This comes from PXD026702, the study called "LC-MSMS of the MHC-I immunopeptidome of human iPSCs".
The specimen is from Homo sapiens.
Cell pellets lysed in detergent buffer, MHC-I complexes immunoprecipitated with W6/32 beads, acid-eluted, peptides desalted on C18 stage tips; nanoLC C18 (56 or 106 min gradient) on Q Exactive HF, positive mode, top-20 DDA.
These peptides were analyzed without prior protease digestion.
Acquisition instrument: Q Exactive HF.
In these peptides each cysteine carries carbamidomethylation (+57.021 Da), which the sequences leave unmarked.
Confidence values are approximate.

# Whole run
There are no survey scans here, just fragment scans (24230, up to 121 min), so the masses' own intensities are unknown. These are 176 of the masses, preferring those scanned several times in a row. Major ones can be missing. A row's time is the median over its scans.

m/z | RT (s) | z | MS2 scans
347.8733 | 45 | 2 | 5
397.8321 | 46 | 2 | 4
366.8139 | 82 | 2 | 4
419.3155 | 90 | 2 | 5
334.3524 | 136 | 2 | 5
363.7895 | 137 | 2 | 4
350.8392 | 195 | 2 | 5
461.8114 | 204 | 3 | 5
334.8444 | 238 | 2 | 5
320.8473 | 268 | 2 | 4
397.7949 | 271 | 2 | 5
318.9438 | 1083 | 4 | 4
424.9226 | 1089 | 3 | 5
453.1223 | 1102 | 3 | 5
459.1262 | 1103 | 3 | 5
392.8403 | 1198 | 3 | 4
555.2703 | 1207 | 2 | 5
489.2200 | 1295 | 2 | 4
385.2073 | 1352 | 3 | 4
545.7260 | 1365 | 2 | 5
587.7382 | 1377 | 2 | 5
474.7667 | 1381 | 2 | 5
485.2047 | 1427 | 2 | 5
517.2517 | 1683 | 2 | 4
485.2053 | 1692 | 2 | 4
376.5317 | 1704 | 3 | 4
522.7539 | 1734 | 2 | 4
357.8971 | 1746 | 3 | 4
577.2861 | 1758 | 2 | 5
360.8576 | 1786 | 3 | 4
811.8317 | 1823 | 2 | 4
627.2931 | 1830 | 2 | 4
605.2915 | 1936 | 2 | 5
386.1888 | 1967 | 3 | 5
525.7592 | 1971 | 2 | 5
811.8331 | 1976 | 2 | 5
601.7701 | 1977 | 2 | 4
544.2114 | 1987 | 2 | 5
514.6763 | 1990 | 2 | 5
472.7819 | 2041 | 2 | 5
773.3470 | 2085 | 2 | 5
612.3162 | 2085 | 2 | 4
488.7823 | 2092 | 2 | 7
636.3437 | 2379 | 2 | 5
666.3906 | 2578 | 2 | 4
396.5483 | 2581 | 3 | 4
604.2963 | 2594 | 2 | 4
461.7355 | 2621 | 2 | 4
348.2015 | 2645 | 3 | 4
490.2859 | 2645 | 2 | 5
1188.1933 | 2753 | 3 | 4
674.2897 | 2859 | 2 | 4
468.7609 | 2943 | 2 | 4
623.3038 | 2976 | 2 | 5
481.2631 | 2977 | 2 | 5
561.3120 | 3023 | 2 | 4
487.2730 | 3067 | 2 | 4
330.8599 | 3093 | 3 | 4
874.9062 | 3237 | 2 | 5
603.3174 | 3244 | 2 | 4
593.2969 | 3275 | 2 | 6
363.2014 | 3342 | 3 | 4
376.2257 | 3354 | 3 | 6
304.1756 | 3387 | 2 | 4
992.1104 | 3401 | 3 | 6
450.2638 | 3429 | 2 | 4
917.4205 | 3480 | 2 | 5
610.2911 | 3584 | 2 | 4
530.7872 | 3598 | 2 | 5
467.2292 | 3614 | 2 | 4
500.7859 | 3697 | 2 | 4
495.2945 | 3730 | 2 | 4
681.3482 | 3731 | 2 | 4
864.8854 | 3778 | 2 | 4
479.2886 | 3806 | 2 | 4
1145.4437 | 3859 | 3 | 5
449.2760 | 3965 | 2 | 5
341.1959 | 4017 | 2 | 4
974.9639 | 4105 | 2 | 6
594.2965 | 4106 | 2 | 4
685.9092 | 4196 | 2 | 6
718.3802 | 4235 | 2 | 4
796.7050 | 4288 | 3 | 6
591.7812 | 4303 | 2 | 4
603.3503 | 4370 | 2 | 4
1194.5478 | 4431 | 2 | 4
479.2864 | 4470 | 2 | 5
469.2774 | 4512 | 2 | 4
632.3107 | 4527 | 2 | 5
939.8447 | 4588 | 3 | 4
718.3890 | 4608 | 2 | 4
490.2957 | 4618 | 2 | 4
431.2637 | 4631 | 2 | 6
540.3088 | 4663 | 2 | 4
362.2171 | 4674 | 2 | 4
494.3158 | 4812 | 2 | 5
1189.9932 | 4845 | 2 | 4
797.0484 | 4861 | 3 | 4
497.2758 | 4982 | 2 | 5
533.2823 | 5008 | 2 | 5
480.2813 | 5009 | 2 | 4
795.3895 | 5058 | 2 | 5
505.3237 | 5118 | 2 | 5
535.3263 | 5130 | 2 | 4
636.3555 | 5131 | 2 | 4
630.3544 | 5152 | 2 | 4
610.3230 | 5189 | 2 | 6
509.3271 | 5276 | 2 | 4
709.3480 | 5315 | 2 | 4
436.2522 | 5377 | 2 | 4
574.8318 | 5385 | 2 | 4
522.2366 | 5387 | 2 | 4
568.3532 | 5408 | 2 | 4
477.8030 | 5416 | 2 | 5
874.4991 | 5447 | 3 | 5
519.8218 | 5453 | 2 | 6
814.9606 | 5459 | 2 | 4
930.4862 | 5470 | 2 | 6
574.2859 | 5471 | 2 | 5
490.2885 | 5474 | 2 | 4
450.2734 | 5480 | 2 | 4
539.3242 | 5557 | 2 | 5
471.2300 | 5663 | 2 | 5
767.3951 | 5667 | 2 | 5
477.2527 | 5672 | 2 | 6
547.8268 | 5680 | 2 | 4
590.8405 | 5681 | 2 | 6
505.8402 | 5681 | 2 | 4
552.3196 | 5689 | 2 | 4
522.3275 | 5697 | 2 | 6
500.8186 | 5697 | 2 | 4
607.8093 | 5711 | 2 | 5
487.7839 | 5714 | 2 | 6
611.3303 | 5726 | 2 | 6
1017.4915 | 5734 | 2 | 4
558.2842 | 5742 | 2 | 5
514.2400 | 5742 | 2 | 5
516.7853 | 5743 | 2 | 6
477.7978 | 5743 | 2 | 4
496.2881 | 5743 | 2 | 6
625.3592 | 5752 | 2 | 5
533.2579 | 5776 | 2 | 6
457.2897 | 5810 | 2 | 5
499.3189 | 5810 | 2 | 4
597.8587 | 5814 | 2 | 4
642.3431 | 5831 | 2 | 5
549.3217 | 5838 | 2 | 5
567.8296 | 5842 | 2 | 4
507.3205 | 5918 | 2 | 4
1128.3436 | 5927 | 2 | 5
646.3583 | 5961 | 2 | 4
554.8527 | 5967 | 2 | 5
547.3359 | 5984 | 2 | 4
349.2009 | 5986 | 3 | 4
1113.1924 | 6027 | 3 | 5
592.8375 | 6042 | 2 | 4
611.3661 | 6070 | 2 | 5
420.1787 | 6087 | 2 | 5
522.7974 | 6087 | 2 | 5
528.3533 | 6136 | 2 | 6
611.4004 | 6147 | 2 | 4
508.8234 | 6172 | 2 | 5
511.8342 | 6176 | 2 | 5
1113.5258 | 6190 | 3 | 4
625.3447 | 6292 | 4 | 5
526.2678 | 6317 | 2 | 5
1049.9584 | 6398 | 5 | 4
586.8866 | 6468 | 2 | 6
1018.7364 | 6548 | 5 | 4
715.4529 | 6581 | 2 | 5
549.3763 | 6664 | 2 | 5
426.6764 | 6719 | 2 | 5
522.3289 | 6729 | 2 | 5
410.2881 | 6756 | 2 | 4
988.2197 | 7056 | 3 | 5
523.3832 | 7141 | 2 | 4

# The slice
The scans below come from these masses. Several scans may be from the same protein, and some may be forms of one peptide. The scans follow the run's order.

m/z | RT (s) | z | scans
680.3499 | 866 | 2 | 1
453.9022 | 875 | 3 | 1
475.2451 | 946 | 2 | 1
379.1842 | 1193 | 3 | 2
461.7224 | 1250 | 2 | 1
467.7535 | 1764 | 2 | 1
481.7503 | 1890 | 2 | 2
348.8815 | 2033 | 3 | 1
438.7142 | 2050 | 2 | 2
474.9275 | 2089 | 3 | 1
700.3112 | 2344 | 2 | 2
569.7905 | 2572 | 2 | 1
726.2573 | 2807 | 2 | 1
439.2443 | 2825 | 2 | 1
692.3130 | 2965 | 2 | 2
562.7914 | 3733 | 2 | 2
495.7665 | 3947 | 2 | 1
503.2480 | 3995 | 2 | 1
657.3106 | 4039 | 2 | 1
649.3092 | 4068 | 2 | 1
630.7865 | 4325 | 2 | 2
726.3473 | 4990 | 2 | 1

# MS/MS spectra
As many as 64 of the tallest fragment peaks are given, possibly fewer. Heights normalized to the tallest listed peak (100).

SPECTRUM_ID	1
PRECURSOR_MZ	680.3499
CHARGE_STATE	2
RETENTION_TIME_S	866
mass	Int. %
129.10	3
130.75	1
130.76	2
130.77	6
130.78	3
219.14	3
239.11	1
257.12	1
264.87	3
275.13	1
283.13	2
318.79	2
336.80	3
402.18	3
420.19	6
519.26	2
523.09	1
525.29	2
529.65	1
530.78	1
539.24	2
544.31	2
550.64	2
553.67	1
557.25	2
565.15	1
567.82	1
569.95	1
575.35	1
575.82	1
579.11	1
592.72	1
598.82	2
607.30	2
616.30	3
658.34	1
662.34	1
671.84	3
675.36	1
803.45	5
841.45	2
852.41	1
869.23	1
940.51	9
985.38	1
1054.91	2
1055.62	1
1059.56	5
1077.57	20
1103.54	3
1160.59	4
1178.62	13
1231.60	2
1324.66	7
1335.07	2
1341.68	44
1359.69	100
Putative peptide: KQFDRKHHTY [0.99]
Peak labels:
- 283.13: y2
- 420.19: y3
- 557.25: y4
- 841.45: y6
- 1103.54: y8
- 1231.60: y9
- 616.30: y9^2
- 519.26: b4
- 675.36: b5
- 803.45: b6
- 940.51: b7
- 1077.57: b8
- 1178.62: b9
- 402.18: y3-H2O
- 539.24: y4-H2O
- 607.30: y9-H2O^2
- 658.34: b5-NH3
- 1059.56: b8-H2O
- 1359.69: precursor

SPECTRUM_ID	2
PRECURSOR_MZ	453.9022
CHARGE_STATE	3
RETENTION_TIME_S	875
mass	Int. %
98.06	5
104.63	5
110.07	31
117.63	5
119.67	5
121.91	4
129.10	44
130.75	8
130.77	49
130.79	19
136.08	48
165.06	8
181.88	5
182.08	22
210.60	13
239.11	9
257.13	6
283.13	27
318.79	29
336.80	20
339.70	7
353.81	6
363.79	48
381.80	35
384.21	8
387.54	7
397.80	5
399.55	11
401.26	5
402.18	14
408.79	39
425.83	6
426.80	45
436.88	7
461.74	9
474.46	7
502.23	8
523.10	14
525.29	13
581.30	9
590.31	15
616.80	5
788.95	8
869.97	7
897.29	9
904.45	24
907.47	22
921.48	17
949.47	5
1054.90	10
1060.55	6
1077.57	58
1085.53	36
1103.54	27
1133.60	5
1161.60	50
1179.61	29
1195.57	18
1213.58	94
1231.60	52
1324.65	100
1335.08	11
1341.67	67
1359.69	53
Same neutral mass as scan 1, in a different charge state and at about the same time. Shared peaks include that scan's b8, y2, y8 and y9.
Putative peptide: KQFDRKHHTY [0.90]
Peak labels:
- 182.08: y1
- 283.13: y2
- 1103.54: y8
- 1231.60: y9
- 1077.57: b8
- 402.18: y3-H2O
- 1085.53: y8-H2O
- 1213.58: y9-H2O
- 502.23: b4-NH3
- 1060.55: b8-NH3
- 1161.60: b9-NH3
- 581.30: b9-NH3^2
- 1359.69: precursor
- 110.07: H immonium
- 136.08: Y immonium

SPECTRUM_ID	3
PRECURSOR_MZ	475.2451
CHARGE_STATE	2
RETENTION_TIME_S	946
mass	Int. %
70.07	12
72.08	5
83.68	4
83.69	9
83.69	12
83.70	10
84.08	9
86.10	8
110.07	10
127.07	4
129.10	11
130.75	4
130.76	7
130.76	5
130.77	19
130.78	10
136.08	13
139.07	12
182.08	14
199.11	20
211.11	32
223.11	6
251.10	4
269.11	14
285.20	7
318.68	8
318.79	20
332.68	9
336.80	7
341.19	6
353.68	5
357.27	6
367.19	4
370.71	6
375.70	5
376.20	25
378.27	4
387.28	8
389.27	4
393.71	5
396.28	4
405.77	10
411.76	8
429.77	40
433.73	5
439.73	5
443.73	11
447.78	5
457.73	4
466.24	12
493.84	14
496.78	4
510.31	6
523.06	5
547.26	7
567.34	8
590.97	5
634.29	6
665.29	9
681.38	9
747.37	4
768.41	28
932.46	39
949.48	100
Putative peptide: RKPGAGNSY [0.99]
Peak labels:
- 182.08: y1
- 269.11: y2
- 665.29: y7
- 285.20: b2
- 510.31: b5
- 567.34: b6
- 681.38: b7
- 341.19: b7^2
- 768.41: b8
- 251.10: y2-H2O
- 332.68: b7-NH3^2
- 375.70: b8-H2O^2
- 376.20: b8-NH3^2
- 466.24: precursor-H2O^2
- 949.48: precursor
- 70.07: P immonium
- 84.08: K-NH3 immonium
- 136.08: Y immonium

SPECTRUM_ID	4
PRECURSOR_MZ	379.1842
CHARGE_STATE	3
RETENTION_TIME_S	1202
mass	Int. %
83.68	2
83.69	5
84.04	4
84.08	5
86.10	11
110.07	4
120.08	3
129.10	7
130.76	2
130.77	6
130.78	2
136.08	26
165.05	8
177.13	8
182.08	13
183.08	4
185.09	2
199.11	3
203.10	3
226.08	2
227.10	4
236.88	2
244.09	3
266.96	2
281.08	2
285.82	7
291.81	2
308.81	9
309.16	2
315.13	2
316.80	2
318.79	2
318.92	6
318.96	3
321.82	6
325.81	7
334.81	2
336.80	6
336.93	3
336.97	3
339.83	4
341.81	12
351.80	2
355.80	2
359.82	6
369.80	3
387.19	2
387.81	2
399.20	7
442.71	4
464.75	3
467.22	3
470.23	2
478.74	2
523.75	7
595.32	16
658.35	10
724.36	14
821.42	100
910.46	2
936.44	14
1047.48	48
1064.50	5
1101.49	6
Putative peptide: AQDPEKREY [0.99]
Peak labels:
- 182.08: y1
- 467.22: y3
- 595.32: y4
- 724.36: y5
- 821.42: y6
- 936.44: y7
- 1064.50: y8
- 315.13: b3
- 1047.48: y8-NH3
- 523.75: y8-H2O^2
- 183.08: b2-NH3
- 199.11: int PE-CO
- 227.10: int PE
- 244.09: int QD
- 84.04: E-H2O immonium
- 84.08: K-NH3 immonium
- 136.08: Y immonium

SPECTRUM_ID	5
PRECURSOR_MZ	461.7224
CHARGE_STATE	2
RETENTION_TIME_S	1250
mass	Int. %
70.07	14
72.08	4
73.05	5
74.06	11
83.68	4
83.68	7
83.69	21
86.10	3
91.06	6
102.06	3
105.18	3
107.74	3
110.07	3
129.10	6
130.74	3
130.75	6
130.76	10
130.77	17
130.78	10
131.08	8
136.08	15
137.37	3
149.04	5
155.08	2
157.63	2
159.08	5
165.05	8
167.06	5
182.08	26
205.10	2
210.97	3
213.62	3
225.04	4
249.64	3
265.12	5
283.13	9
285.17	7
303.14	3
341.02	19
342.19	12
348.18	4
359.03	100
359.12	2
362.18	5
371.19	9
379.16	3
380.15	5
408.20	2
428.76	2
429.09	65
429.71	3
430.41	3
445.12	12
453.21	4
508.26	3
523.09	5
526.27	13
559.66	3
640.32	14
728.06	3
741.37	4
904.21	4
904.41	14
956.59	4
Putative peptide: GPQRSNTY [0.80]; else GPRQSNTY [0.15]
Peak labels (first sequence):
- 182.08: y1
- 283.13: y2
- 155.08: b2
- 526.27: b5
- 640.32: b6
- 741.37: b7
- 371.19: b7^2
- 265.12: y2-H2O
- 379.16: y3-H2O
- 380.15: y3-NH3
- 508.26: b5-H2O
- 362.18: b7-H2O^2
- 453.21: precursor-NH3^2
- 70.07: P immonium
- 74.06: T immonium
- 136.08: Y immonium

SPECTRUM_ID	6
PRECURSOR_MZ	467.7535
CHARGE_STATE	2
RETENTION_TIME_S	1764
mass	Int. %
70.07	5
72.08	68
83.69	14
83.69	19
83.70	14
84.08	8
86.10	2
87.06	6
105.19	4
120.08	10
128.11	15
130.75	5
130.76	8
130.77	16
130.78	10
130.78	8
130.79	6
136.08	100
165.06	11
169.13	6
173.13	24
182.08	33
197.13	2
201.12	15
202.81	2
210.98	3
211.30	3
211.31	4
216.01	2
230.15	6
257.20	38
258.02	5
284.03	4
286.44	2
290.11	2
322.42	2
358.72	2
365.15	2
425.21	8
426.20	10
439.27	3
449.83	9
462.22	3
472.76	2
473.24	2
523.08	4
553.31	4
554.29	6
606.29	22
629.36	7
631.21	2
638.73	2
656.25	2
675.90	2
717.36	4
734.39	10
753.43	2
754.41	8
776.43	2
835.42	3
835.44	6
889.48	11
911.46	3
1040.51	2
Putative peptide: VTKPVGGNY [0.99]
Peak labels:
- 182.08: y1
- 606.29: y6
- 734.39: y7
- 835.42: y8
- 201.12: b2
- 753.43: b8
- 717.36: y7-NH3
- 173.13: a2
- 169.13: int PV-CO
- 197.13: int PV
- 230.15: int TK
- 425.21: int PVGGN
- 70.07: P immonium
- 72.08: V immonium
- 84.08: K-NH3 immonium
- 87.06: N immonium
- 136.08: Y immonium

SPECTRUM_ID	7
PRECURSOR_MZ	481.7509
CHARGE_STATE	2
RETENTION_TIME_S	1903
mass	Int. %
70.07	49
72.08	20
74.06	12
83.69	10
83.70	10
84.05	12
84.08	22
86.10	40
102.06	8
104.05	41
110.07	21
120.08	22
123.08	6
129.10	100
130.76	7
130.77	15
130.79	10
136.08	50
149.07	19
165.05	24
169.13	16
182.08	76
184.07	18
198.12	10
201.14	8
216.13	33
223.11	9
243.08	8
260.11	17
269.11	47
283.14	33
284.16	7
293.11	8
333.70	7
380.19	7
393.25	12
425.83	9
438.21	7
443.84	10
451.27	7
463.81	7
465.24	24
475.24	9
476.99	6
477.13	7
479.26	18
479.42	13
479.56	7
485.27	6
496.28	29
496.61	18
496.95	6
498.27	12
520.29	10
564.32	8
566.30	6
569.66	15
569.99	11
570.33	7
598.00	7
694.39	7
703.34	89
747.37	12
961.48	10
Putative peptide: SKPGQPVSY [0.98]
Peak labels:
- 182.08: y1
- 269.11: y2
- 465.24: y4
- 747.37: y7
- 216.13: b2
- 498.27: b5
- 694.39: b7
- 198.12: b2-H2O
- 283.14: int PGQ
- 284.16: int PVS
- 380.19: int PGQP
- 479.26: int PGQPV
- 566.30: int PGQPVS
- 70.07: P immonium
- 72.08: V immonium
- 84.05: Q-NH3 immonium
- 84.08: K-NH3 immonium
- 136.08: Y immonium

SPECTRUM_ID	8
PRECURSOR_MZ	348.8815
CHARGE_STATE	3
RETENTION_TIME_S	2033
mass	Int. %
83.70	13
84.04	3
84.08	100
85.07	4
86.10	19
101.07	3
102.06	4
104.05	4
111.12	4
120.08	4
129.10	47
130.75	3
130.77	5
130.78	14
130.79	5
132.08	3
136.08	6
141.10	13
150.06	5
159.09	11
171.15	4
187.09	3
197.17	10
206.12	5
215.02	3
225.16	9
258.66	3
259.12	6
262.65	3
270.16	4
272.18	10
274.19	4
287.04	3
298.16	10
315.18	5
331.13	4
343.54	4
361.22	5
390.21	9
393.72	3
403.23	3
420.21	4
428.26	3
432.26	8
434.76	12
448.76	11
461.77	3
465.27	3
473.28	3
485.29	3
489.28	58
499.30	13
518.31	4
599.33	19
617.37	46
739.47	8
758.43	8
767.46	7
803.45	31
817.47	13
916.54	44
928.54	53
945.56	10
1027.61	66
Putative peptide: KLWKGARSV [0.99]
Peak labels:
- 361.22: y3
- 432.26: y4
- 489.28: y5
- 617.37: y6
- 803.45: y7
- 916.54: y8
- 428.26: b3
- 393.72: y7-NH3^2
- 225.16: b2-NH3
- 485.29: int LWKG
- 84.08: K-NH3 immonium
- 86.10: L/I immonium
- 159.09: W immonium

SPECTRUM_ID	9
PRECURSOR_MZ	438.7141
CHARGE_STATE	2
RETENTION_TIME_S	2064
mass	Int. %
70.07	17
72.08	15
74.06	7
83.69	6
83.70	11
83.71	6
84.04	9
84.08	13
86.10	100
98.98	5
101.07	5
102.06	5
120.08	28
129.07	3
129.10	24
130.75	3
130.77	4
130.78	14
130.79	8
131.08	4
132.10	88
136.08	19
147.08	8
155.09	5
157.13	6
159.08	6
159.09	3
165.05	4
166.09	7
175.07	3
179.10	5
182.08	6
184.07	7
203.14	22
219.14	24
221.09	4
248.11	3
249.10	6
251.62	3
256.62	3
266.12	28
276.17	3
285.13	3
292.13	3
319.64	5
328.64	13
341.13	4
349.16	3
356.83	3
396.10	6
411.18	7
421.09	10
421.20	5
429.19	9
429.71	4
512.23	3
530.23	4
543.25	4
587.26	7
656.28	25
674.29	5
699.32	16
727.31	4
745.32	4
Putative peptide: HQYTGSAL [0.99]
Peak labels:
- 132.10: y1
- 203.14: y2
- 266.12: b2
- 429.19: b3
- 530.23: b4
- 587.26: b5
- 674.29: b6
- 745.32: b7
- 248.11: b2-H2O
- 249.10: b2-NH3
- 411.18: b3-H2O
- 512.23: b4-H2O
- 256.62: b4-H2O^2
- 285.13: b5-H2O^2
- 656.28: b6-H2O
- 328.64: b6-H2O^2
- 727.31: b7-H2O
- 429.71: precursor-H2O^2
- 131.08: int TG-CO
- 159.08: int TG
- 292.13: int QY
- 74.06: T immonium
- 84.04: Q-NH3 immonium
- 86.10: L/I immonium
- 101.07: Q immonium
- 136.08: Y immonium

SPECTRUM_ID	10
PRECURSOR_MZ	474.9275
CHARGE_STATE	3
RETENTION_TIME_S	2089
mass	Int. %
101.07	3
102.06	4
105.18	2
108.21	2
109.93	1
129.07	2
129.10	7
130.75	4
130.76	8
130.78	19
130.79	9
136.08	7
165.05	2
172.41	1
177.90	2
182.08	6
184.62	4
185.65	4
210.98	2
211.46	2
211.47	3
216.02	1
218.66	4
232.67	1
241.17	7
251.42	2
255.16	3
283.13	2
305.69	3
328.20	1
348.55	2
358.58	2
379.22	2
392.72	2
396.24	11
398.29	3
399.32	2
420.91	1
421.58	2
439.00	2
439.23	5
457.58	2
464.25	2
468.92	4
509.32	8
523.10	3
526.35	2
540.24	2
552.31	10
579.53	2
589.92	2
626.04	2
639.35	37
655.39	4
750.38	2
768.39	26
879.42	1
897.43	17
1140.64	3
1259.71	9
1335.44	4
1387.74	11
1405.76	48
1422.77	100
Putative peptide: RKIQEESLRTY [0.99]
Peak labels:
- 182.08: y1
- 283.13: y2
- 439.23: y3
- 552.31: y4
- 639.35: y5
- 768.39: y6
- 897.43: y7
- 398.29: b3
- 526.35: b4
- 655.39: b5
- 328.20: b5^2
- 392.72: b6^2
- 1140.64: b9
- 750.38: y6-H2O
- 879.42: y7-H2O
- 509.32: b4-NH3
- 255.16: b4-NH3^2
- 468.92: precursor-H2O^3
- 1422.77: precursor
- 101.07: Q immonium
- 102.06: E immonium
- 136.08: Y immonium

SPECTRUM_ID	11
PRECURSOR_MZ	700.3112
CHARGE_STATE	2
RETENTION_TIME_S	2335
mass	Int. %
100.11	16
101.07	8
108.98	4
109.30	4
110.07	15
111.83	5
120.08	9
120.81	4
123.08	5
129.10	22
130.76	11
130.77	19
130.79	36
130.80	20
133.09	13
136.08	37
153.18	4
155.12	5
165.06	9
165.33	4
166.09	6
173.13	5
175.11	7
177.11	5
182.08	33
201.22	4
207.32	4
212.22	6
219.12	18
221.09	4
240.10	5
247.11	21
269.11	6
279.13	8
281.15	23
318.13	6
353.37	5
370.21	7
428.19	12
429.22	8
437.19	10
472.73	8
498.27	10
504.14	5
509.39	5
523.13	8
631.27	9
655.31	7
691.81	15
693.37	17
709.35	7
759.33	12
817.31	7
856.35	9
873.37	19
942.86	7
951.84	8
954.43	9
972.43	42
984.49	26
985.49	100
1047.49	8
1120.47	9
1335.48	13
Putative peptide: TTDGQQQNVM[Oxidation]VY [0.99]
Peak labels:
- 182.08: y1
- 281.15: y2
- 428.19: y3
- 318.13: b3
- 631.27: b6
- 759.33: b7
- 873.37: b8
- 972.43: b9
- 856.35: b8-NH3
- 954.43: b9-H2O
- 175.11: a2
- 101.07: Q immonium
- 136.08: Y immonium

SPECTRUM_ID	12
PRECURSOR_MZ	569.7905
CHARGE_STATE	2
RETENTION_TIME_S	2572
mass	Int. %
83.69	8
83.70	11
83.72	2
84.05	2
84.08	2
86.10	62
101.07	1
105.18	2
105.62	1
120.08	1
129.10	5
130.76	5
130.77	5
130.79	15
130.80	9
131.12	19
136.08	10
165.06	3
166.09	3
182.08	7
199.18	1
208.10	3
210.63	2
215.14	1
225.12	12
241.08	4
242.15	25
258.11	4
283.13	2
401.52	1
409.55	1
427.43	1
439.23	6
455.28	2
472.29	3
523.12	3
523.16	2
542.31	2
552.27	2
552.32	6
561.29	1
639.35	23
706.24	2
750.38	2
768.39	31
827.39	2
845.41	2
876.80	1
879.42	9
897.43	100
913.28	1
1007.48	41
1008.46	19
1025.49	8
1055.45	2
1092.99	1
Against scan 10, this peptide measures about 284.19 Da lighter. Recurring here: scan 10's y1, y2, y3, y4, y5, y6 and y7. Moved by the same mass: that scan's b4 to 242.15 (b2 here).
Putative peptide: IQEESLRTY [0.99]
Peak labels:
- 182.08: y1
- 283.13: y2
- 439.23: y3
- 552.32: y4
- 639.35: y5
- 768.39: y6
- 897.43: y7
- 1025.49: y8
- 242.15: b2
- 750.38: y6-H2O
- 879.42: y7-H2O
- 1007.48: y8-H2O
- 1008.46: y8-NH3
- 225.12: b2-NH3
- 258.11: int QE
- 84.05: E-H2O immonium
- 86.10: L/I immonium
- 101.07: Q immonium
- 136.08: Y immonium

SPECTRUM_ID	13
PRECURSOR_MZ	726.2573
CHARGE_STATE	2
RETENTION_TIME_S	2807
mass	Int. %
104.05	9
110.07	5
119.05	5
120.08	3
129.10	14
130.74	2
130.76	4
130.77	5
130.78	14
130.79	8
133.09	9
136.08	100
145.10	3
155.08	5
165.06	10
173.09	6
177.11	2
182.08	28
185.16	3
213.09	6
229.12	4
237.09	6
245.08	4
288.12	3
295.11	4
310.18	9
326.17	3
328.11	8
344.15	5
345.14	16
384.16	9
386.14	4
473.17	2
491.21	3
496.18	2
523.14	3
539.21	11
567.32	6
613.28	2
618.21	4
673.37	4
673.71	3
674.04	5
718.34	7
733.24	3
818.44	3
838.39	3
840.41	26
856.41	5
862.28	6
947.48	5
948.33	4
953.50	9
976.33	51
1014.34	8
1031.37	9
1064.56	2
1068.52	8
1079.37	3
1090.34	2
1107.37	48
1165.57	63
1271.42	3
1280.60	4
Putative peptide: DSDYHDENMYY [0.99]
Peak labels:
- 182.08: y1
- 345.14: y2
- 618.21: b5
- 733.24: b6
- 862.28: b7
- 976.33: b8
- 1107.37: b9
- 1090.34: b9-NH3
- 948.33: a8
- 1079.37: a9
- 245.08: int DE
- 295.11: int MY
- 496.18: int HDEN
- 104.05: M immonium
- 110.07: H immonium
- 136.08: Y immonium

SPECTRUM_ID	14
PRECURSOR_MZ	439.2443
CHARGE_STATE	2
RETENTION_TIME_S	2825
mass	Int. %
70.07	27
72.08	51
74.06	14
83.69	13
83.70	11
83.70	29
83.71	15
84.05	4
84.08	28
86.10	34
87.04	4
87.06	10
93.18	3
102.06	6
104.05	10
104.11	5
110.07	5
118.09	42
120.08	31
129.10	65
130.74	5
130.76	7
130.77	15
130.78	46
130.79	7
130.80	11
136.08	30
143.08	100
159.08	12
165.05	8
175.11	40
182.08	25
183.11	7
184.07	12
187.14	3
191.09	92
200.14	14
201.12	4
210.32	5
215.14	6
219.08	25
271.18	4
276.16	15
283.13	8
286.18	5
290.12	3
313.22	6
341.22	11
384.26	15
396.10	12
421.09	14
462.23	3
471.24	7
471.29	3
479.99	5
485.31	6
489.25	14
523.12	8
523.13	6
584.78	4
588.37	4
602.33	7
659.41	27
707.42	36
Putative peptide: SMAKAITGV [0.99]
Peak labels:
- 118.09: y1
- 175.11: y2
- 276.16: y3
- 588.37: y6
- 659.41: y7
- 219.08: b2
- 290.12: b3
- 489.25: b5
- 602.33: b6
- 286.18: y6-NH3^2
- 471.24: b5-H2O
- 191.09: a2
- 271.18: int AKA
- 313.22: int KAI
- 384.26: int AKAI
- 72.08: V immonium
- 74.06: T immonium
- 84.08: K-NH3 immonium
- 86.10: L/I immonium
- 104.05: M immonium

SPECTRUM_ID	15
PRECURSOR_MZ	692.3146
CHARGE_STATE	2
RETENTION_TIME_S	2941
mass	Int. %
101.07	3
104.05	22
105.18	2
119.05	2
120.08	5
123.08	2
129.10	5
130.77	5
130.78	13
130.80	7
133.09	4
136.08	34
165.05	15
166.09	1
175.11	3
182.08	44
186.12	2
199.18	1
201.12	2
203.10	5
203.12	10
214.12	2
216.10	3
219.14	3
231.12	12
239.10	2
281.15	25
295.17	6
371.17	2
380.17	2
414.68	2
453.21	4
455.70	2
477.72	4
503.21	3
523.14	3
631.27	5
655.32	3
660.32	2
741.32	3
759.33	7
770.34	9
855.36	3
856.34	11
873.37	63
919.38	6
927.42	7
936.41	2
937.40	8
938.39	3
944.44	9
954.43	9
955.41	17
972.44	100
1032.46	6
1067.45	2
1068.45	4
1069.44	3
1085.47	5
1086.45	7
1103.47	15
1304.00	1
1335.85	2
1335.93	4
Relative to scan 11, the neutral mass is about 15.99 Da lighter. The peaks in common include that scan's b6, b7, b8, b9, y1 and y2.
Putative peptide: TTDGQQQNVMVY [0.99]
Peak labels:
- 182.08: y1
- 281.15: y2
- 203.10: b2
- 503.21: b5
- 631.27: b6
- 759.33: b7
- 873.37: b8
- 972.44: b9
- 1103.47: b10
- 741.32: b7-H2O
- 855.36: b8-H2O
- 856.34: b8-NH3
- 954.43: b9-H2O
- 955.41: b9-NH3
- 1085.47: b10-H2O
- 1086.45: b10-NH3
- 175.11: a2
- 944.44: a9
- 186.12: int NV-CO
- 203.12: int VM-CO
- 214.12: int NV
- 231.12: int VM
- 371.17: int QQN
- 101.07: Q immonium
- 104.05: M immonium
- 136.08: Y immonium

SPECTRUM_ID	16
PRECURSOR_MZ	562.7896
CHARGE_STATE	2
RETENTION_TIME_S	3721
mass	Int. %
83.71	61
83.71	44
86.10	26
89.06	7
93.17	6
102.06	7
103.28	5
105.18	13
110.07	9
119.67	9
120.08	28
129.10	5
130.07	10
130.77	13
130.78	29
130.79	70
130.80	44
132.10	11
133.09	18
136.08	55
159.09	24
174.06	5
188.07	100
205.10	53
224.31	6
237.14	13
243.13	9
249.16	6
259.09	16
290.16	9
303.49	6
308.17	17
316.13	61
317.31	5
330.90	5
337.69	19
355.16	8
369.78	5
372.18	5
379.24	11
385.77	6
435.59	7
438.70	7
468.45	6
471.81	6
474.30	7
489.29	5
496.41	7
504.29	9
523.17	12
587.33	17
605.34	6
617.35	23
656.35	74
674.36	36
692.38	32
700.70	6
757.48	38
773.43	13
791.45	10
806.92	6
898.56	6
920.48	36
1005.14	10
Putative peptide: HVAPVTSVEW [0.99]
Peak labels:
- 205.10: y1
- 237.14: b2
- 308.17: b3
- 504.29: b5
- 605.34: b6
- 692.38: b7
- 791.45: b8
- 920.48: b9
- 316.13: y2-H2O
- 290.16: b3-H2O
- 587.33: b6-H2O
- 674.36: b7-H2O
- 337.69: b7-H2O^2
- 773.43: b8-H2O
- 102.06: E immonium
- 110.07: H immonium
- 159.09: W immonium

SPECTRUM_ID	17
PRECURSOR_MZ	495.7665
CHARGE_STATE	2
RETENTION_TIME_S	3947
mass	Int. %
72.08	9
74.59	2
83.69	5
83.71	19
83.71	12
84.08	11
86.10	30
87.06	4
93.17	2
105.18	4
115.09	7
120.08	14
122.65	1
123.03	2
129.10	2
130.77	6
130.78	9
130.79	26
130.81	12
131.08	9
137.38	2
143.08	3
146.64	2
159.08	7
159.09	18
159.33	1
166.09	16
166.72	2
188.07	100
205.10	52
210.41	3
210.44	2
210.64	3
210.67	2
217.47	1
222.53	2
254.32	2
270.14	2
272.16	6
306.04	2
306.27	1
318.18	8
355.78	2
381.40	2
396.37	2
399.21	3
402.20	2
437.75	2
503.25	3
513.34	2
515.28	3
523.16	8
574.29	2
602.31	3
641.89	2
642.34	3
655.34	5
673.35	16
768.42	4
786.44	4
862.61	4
Putative peptide: SADKTVALW [0.95]
Peak labels:
- 205.10: y1
- 318.18: y2
- 159.08: b2
- 402.20: b4
- 503.25: b5
- 602.31: b6
- 673.35: b7
- 786.44: b8
- 655.34: b7-H2O
- 768.42: b8-H2O
- 131.08: a2
- 272.16: int TVA
- 72.08: V immonium
- 84.08: K-NH3 immonium
- 86.10: L/I immonium
- 159.09: W immonium

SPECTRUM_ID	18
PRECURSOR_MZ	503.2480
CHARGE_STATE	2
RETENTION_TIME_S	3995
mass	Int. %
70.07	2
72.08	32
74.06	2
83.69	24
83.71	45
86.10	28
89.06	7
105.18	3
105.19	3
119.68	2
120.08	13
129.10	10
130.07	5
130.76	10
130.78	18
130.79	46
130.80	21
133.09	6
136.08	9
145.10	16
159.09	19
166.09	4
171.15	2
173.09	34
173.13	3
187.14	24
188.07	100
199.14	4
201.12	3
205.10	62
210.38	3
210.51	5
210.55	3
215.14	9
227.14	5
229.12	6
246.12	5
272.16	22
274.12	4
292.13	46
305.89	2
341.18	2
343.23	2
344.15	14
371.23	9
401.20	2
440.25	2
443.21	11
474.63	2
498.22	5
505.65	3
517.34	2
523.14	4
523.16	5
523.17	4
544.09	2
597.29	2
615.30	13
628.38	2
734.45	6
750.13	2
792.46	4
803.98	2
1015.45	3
Putative peptide: TAVVEDVSW [0.99]
Peak labels:
- 205.10: y1
- 292.13: y2
- 173.09: b2
- 272.16: b3
- 371.23: b4
- 615.30: b6
- 274.12: y2-H2O
- 597.29: b6-H2O
- 74.06: a1
- 145.10: a2
- 343.23: a4
- 344.15: int VED
- 443.21: int VVED
- 72.08: V immonium
- 159.09: W immonium

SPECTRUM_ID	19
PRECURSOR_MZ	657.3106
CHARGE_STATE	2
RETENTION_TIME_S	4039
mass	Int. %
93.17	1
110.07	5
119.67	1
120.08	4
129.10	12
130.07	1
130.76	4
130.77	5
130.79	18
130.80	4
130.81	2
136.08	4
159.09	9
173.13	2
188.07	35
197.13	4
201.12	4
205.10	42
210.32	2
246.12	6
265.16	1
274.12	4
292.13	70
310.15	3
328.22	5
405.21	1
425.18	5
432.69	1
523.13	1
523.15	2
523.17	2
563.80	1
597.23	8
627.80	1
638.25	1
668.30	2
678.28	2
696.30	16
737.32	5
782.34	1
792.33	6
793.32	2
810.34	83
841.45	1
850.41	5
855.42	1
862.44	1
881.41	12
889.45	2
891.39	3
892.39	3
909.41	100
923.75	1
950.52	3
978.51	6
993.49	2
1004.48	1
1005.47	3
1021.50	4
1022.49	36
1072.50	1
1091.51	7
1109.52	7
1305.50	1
Putative peptide: TAHDGDVNVISW [0.99]
Peak labels:
- 205.10: y1
- 292.13: y2
- 405.21: y3
- 310.15: b3
- 425.18: b4
- 597.23: b6
- 696.30: b7
- 810.34: b8
- 909.41: b9
- 1022.49: b10
- 1109.52: b11
- 274.12: y2-H2O
- 678.28: b7-H2O
- 792.33: b8-H2O
- 793.32: b8-NH3
- 891.39: b9-H2O
- 892.39: b9-NH3
- 1005.47: b10-NH3
- 1091.51: b11-H2O
- 668.30: a7
- 782.34: a8
- 881.41: a9
- 173.13: int IS-CO
- 201.12: int IS
- 110.07: H immonium
- 159.09: W immonium

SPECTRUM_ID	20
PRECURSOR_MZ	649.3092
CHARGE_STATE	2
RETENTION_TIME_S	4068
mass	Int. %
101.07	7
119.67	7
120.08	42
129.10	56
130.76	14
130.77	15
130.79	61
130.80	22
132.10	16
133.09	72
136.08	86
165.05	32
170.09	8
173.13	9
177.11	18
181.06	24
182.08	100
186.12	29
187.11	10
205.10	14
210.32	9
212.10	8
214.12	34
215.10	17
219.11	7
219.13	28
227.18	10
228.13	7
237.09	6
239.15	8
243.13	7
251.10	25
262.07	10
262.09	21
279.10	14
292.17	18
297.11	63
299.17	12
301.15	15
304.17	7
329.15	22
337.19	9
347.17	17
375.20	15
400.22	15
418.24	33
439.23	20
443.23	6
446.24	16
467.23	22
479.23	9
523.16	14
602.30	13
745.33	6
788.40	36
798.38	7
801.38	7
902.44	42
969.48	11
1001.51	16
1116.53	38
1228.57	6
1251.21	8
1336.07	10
Putative peptide: YKFYSVNVDY [0.99]
Peak labels:
- 182.08: y1
- 297.11: y2
- 292.17: b2
- 439.23: b3
- 602.30: b4
- 788.40: b6
- 902.44: b7
- 1001.51: b8
- 1116.53: b9
- 279.10: y2-H2O
- 301.15: int SVN
- 329.15: int NVD
- 400.22: int SVNV
- 120.08: F immonium
- 136.08: Y immonium

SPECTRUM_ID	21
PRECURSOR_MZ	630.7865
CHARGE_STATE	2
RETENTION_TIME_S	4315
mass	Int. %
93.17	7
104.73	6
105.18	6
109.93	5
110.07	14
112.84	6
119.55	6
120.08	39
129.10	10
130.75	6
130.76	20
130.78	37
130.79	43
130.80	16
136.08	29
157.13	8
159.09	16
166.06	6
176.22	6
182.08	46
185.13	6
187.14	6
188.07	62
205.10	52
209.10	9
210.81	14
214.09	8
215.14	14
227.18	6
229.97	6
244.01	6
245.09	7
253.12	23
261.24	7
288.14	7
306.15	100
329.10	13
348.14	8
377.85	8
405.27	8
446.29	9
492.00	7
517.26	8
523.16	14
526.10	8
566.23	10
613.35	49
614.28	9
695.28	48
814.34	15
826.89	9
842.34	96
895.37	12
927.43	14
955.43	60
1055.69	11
Putative peptide: HAENNEFITW [0.99]
Peak labels:
- 205.10: y1
- 306.15: y2
- 209.10: b2
- 566.23: b5
- 695.28: b6
- 348.14: b6^2
- 842.34: b7
- 955.43: b8
- 288.14: y2-H2O
- 814.34: a7
- 927.43: a8
- 187.14: int IT-CO
- 215.14: int IT
- 110.07: H immonium
- 120.08: F immonium
- 159.09: W immonium

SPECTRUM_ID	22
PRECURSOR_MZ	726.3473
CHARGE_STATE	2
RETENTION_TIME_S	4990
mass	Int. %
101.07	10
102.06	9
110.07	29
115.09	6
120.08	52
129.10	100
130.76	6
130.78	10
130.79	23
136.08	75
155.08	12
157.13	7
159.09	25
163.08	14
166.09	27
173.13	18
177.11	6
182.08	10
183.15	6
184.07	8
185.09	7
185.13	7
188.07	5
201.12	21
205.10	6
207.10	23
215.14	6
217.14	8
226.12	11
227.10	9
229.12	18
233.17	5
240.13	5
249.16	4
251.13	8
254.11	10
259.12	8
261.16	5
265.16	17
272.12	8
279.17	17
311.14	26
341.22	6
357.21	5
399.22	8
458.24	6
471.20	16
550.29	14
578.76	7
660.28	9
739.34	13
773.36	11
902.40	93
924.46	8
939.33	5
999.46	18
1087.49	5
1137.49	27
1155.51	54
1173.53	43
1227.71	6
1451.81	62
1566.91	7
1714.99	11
Putative peptide: YPFHDIEPSSLF [0.98]
Peak labels:
- 166.09: y1
- 279.17: y2
- 550.29: y5
- 660.28: b5
- 773.36: b6
- 902.40: b7
- 999.46: b8
- 1173.53: b10
- 261.16: y2-H2O
- 1155.51: b10-H2O
- 254.11: int PSS-H2O
- 272.12: int PSS
- 739.34: int PFHDIE
- 102.06: E immonium
- 110.07: H immonium
- 120.08: F immonium
- 136.08: Y immonium

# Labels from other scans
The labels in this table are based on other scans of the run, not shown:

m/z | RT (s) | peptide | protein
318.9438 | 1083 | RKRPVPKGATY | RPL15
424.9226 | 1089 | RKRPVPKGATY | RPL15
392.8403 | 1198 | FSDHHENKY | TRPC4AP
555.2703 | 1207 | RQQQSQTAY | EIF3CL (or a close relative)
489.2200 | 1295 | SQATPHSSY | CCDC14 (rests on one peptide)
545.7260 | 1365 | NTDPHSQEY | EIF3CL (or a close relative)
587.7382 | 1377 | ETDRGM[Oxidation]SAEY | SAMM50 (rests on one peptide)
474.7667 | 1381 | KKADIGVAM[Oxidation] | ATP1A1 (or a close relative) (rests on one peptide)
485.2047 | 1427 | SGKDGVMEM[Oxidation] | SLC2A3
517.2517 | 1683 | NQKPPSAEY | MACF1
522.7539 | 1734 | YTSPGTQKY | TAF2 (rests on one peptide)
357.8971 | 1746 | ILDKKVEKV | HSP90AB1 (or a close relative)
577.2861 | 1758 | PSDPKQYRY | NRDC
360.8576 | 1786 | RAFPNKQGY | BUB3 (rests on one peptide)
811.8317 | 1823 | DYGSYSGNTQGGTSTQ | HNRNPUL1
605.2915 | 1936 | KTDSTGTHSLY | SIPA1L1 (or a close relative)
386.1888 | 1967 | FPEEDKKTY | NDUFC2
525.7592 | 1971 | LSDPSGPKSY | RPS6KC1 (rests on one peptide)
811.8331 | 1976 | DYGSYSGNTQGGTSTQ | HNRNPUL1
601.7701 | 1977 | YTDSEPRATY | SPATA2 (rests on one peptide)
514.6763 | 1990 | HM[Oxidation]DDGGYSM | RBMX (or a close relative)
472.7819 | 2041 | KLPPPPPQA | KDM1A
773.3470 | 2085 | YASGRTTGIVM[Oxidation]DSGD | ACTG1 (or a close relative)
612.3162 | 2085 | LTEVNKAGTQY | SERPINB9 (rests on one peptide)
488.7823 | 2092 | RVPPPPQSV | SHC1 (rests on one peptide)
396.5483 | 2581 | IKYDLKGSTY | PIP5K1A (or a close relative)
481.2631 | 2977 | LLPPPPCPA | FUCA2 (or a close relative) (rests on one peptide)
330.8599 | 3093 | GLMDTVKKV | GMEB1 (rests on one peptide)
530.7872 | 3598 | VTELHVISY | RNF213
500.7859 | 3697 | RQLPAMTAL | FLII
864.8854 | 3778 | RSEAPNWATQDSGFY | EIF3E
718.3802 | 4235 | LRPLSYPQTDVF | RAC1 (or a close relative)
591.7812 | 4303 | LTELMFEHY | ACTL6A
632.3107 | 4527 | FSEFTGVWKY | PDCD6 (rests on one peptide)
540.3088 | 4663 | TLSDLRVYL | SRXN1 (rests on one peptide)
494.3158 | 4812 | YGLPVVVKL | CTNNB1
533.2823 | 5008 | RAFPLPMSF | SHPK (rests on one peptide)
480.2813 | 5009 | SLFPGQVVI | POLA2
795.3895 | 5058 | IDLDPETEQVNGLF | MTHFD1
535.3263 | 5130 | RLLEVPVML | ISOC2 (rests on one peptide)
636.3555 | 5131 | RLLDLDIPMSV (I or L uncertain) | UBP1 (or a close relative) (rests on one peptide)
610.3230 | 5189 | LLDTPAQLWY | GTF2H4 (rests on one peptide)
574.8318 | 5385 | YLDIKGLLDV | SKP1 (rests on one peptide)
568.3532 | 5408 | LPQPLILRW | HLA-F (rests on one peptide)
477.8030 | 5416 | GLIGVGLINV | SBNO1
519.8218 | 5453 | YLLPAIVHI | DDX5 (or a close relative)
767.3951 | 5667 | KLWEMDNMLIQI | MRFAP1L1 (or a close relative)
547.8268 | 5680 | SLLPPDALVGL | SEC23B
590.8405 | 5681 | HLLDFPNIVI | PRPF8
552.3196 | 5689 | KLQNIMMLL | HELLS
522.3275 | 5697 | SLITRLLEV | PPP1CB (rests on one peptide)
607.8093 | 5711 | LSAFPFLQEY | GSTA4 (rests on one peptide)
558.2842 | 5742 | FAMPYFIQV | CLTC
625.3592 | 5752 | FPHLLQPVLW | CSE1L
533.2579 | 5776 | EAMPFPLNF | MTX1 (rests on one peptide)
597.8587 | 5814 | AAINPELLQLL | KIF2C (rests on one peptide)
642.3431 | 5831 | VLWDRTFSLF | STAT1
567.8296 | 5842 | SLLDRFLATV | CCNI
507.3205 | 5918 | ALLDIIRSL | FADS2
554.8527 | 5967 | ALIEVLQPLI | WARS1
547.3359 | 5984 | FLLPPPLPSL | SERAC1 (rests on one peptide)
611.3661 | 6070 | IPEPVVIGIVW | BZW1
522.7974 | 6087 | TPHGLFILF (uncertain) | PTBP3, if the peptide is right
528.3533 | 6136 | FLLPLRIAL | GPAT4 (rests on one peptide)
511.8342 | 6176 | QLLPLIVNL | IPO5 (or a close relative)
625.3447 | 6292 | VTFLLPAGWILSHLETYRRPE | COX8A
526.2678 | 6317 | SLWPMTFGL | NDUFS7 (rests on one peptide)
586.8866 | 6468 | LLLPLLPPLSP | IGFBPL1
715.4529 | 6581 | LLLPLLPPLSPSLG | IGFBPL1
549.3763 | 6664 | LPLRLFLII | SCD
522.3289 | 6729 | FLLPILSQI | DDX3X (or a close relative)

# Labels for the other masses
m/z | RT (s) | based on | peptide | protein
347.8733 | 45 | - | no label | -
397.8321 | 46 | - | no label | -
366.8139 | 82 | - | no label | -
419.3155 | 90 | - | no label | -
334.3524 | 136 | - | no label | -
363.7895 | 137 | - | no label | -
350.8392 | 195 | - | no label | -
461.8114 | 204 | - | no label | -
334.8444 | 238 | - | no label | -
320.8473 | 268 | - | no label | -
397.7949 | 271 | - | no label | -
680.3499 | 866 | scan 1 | KQFDRKHHTY | MAGEF1
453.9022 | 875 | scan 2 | KQFDRKHHTY | MAGEF1
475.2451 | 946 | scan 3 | RKPGAGNSY | KCNG1
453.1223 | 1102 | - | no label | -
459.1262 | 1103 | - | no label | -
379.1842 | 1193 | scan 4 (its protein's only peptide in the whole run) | AQDPEKREY | RFESD (rests on one peptide)
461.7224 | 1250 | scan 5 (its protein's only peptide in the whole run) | GPQRSNTY (uncertain) | LIN37, if the peptide is right (rests on one peptide)
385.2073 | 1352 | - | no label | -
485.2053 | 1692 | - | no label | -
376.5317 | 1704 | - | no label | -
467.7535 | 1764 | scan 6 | VTKPVGGNY | EIF3CL (or a close relative)
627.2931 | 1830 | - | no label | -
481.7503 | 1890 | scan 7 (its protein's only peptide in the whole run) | SKPGQPVSY | NAP1L3 (rests on one peptide)
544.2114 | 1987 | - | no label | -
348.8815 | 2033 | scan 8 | KLWKGARSV | UBR2
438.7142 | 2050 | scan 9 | HQYTGSAL | UBR2
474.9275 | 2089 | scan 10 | RKIQEESLRTY | EIF3CL (or a close relative)
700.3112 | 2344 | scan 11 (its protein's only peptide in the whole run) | TTDGQQQNVM[Oxidation]VY | NFYB (rests on one peptide)
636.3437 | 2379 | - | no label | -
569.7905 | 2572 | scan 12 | IQEESLRTY | EIF3CL (or a close relative)
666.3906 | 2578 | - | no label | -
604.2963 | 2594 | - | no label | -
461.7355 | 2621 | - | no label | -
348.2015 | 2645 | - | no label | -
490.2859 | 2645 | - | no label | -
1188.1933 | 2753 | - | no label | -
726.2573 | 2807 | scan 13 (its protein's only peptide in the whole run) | DSDYHDENMYY | CNOT2 (rests on one peptide)
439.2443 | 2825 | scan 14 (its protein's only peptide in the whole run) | SMAKAITGV | TBK1 (rests on one peptide)
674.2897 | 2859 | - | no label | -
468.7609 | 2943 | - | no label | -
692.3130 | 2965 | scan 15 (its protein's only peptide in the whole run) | TTDGQQQNVMVY | NFYB (rests on one peptide)
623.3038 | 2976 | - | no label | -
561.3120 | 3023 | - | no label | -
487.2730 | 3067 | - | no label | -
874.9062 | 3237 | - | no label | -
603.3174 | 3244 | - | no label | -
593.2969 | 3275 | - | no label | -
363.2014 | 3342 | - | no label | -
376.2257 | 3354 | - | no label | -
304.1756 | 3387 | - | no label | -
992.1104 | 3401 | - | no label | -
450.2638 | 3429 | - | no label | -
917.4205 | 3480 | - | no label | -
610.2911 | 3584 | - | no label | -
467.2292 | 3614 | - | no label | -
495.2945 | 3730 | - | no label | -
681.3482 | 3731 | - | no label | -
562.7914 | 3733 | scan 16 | HVAPVTSVEW | GRWD1
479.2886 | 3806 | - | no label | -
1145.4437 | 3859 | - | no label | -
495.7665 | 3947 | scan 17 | SADKTVALW | RBBP4 (or a close relative)
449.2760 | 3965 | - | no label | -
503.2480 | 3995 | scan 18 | TAVVEDVSW | RBBP4
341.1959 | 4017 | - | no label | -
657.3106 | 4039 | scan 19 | TAHDGDVNVISW | GRWD1
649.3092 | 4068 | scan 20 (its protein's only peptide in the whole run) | YKFYSVNVDY | NDUFA4 (rests on one peptide)
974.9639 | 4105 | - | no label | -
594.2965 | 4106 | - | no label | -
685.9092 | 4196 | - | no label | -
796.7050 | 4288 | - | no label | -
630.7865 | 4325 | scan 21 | HAENNEFITW | IQGAP1
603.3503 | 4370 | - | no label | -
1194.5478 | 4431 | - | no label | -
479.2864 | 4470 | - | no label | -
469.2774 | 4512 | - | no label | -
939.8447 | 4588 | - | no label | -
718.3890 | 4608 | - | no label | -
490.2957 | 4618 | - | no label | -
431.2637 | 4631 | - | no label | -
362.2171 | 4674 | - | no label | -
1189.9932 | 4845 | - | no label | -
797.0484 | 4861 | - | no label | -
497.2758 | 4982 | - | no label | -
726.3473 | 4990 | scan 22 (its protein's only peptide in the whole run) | YPFHDIEPSSLF | TRIB2 (rests on one peptide)
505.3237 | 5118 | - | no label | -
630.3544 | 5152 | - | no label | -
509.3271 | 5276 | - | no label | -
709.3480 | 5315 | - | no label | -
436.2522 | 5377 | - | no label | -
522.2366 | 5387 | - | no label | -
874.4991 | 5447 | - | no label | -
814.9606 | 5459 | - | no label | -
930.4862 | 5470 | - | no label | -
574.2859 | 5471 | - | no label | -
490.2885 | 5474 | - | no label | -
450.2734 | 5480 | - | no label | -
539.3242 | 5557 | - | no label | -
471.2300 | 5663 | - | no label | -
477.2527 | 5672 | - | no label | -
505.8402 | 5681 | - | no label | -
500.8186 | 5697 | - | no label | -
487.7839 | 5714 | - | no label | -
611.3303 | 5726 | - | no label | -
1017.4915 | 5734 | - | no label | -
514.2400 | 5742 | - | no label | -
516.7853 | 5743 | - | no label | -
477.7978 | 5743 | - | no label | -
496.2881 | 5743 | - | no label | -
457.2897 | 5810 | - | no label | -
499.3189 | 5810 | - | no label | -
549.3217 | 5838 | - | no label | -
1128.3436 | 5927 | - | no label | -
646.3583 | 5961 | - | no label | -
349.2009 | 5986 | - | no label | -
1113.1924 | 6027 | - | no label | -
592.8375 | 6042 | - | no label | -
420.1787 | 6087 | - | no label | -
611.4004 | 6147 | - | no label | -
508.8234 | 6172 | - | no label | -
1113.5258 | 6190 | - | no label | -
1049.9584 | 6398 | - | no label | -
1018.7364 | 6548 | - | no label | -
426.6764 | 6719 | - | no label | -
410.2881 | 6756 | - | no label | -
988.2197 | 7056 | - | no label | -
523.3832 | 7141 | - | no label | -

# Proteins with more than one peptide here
- Scans 6, 10 and 12: 3 peptides of Eukaryotic translation initiation factor 3 subunit C-like protein (EIF3CL, B5ME19). These scans cover residues 23-31 and 782-792 of its 914 residues. Each could also come from a close relative.
- Scans 8 and 9: 2 peptides of E3 ubiquitin-protein ligase UBR2 (UBR2, Q8IWV8). These scans cover residues 361-369 and 1488-1495 of its 1755 residues.
- Scans 16 and 19: 2 peptides of Glutamate-rich WD repeat-containing protein 1 (GRWD1, Q9BQ67). These scans cover residues 305-316 and 352-361 of its 446 residues.
- Scans 17 and 18: 2 peptides of Histone-binding protein RBBP4 (RBBP4, Q09028). These scans cover residues 227-235 and 293-301 of its 425 residues. 1 of the peptides could also come from a close relative.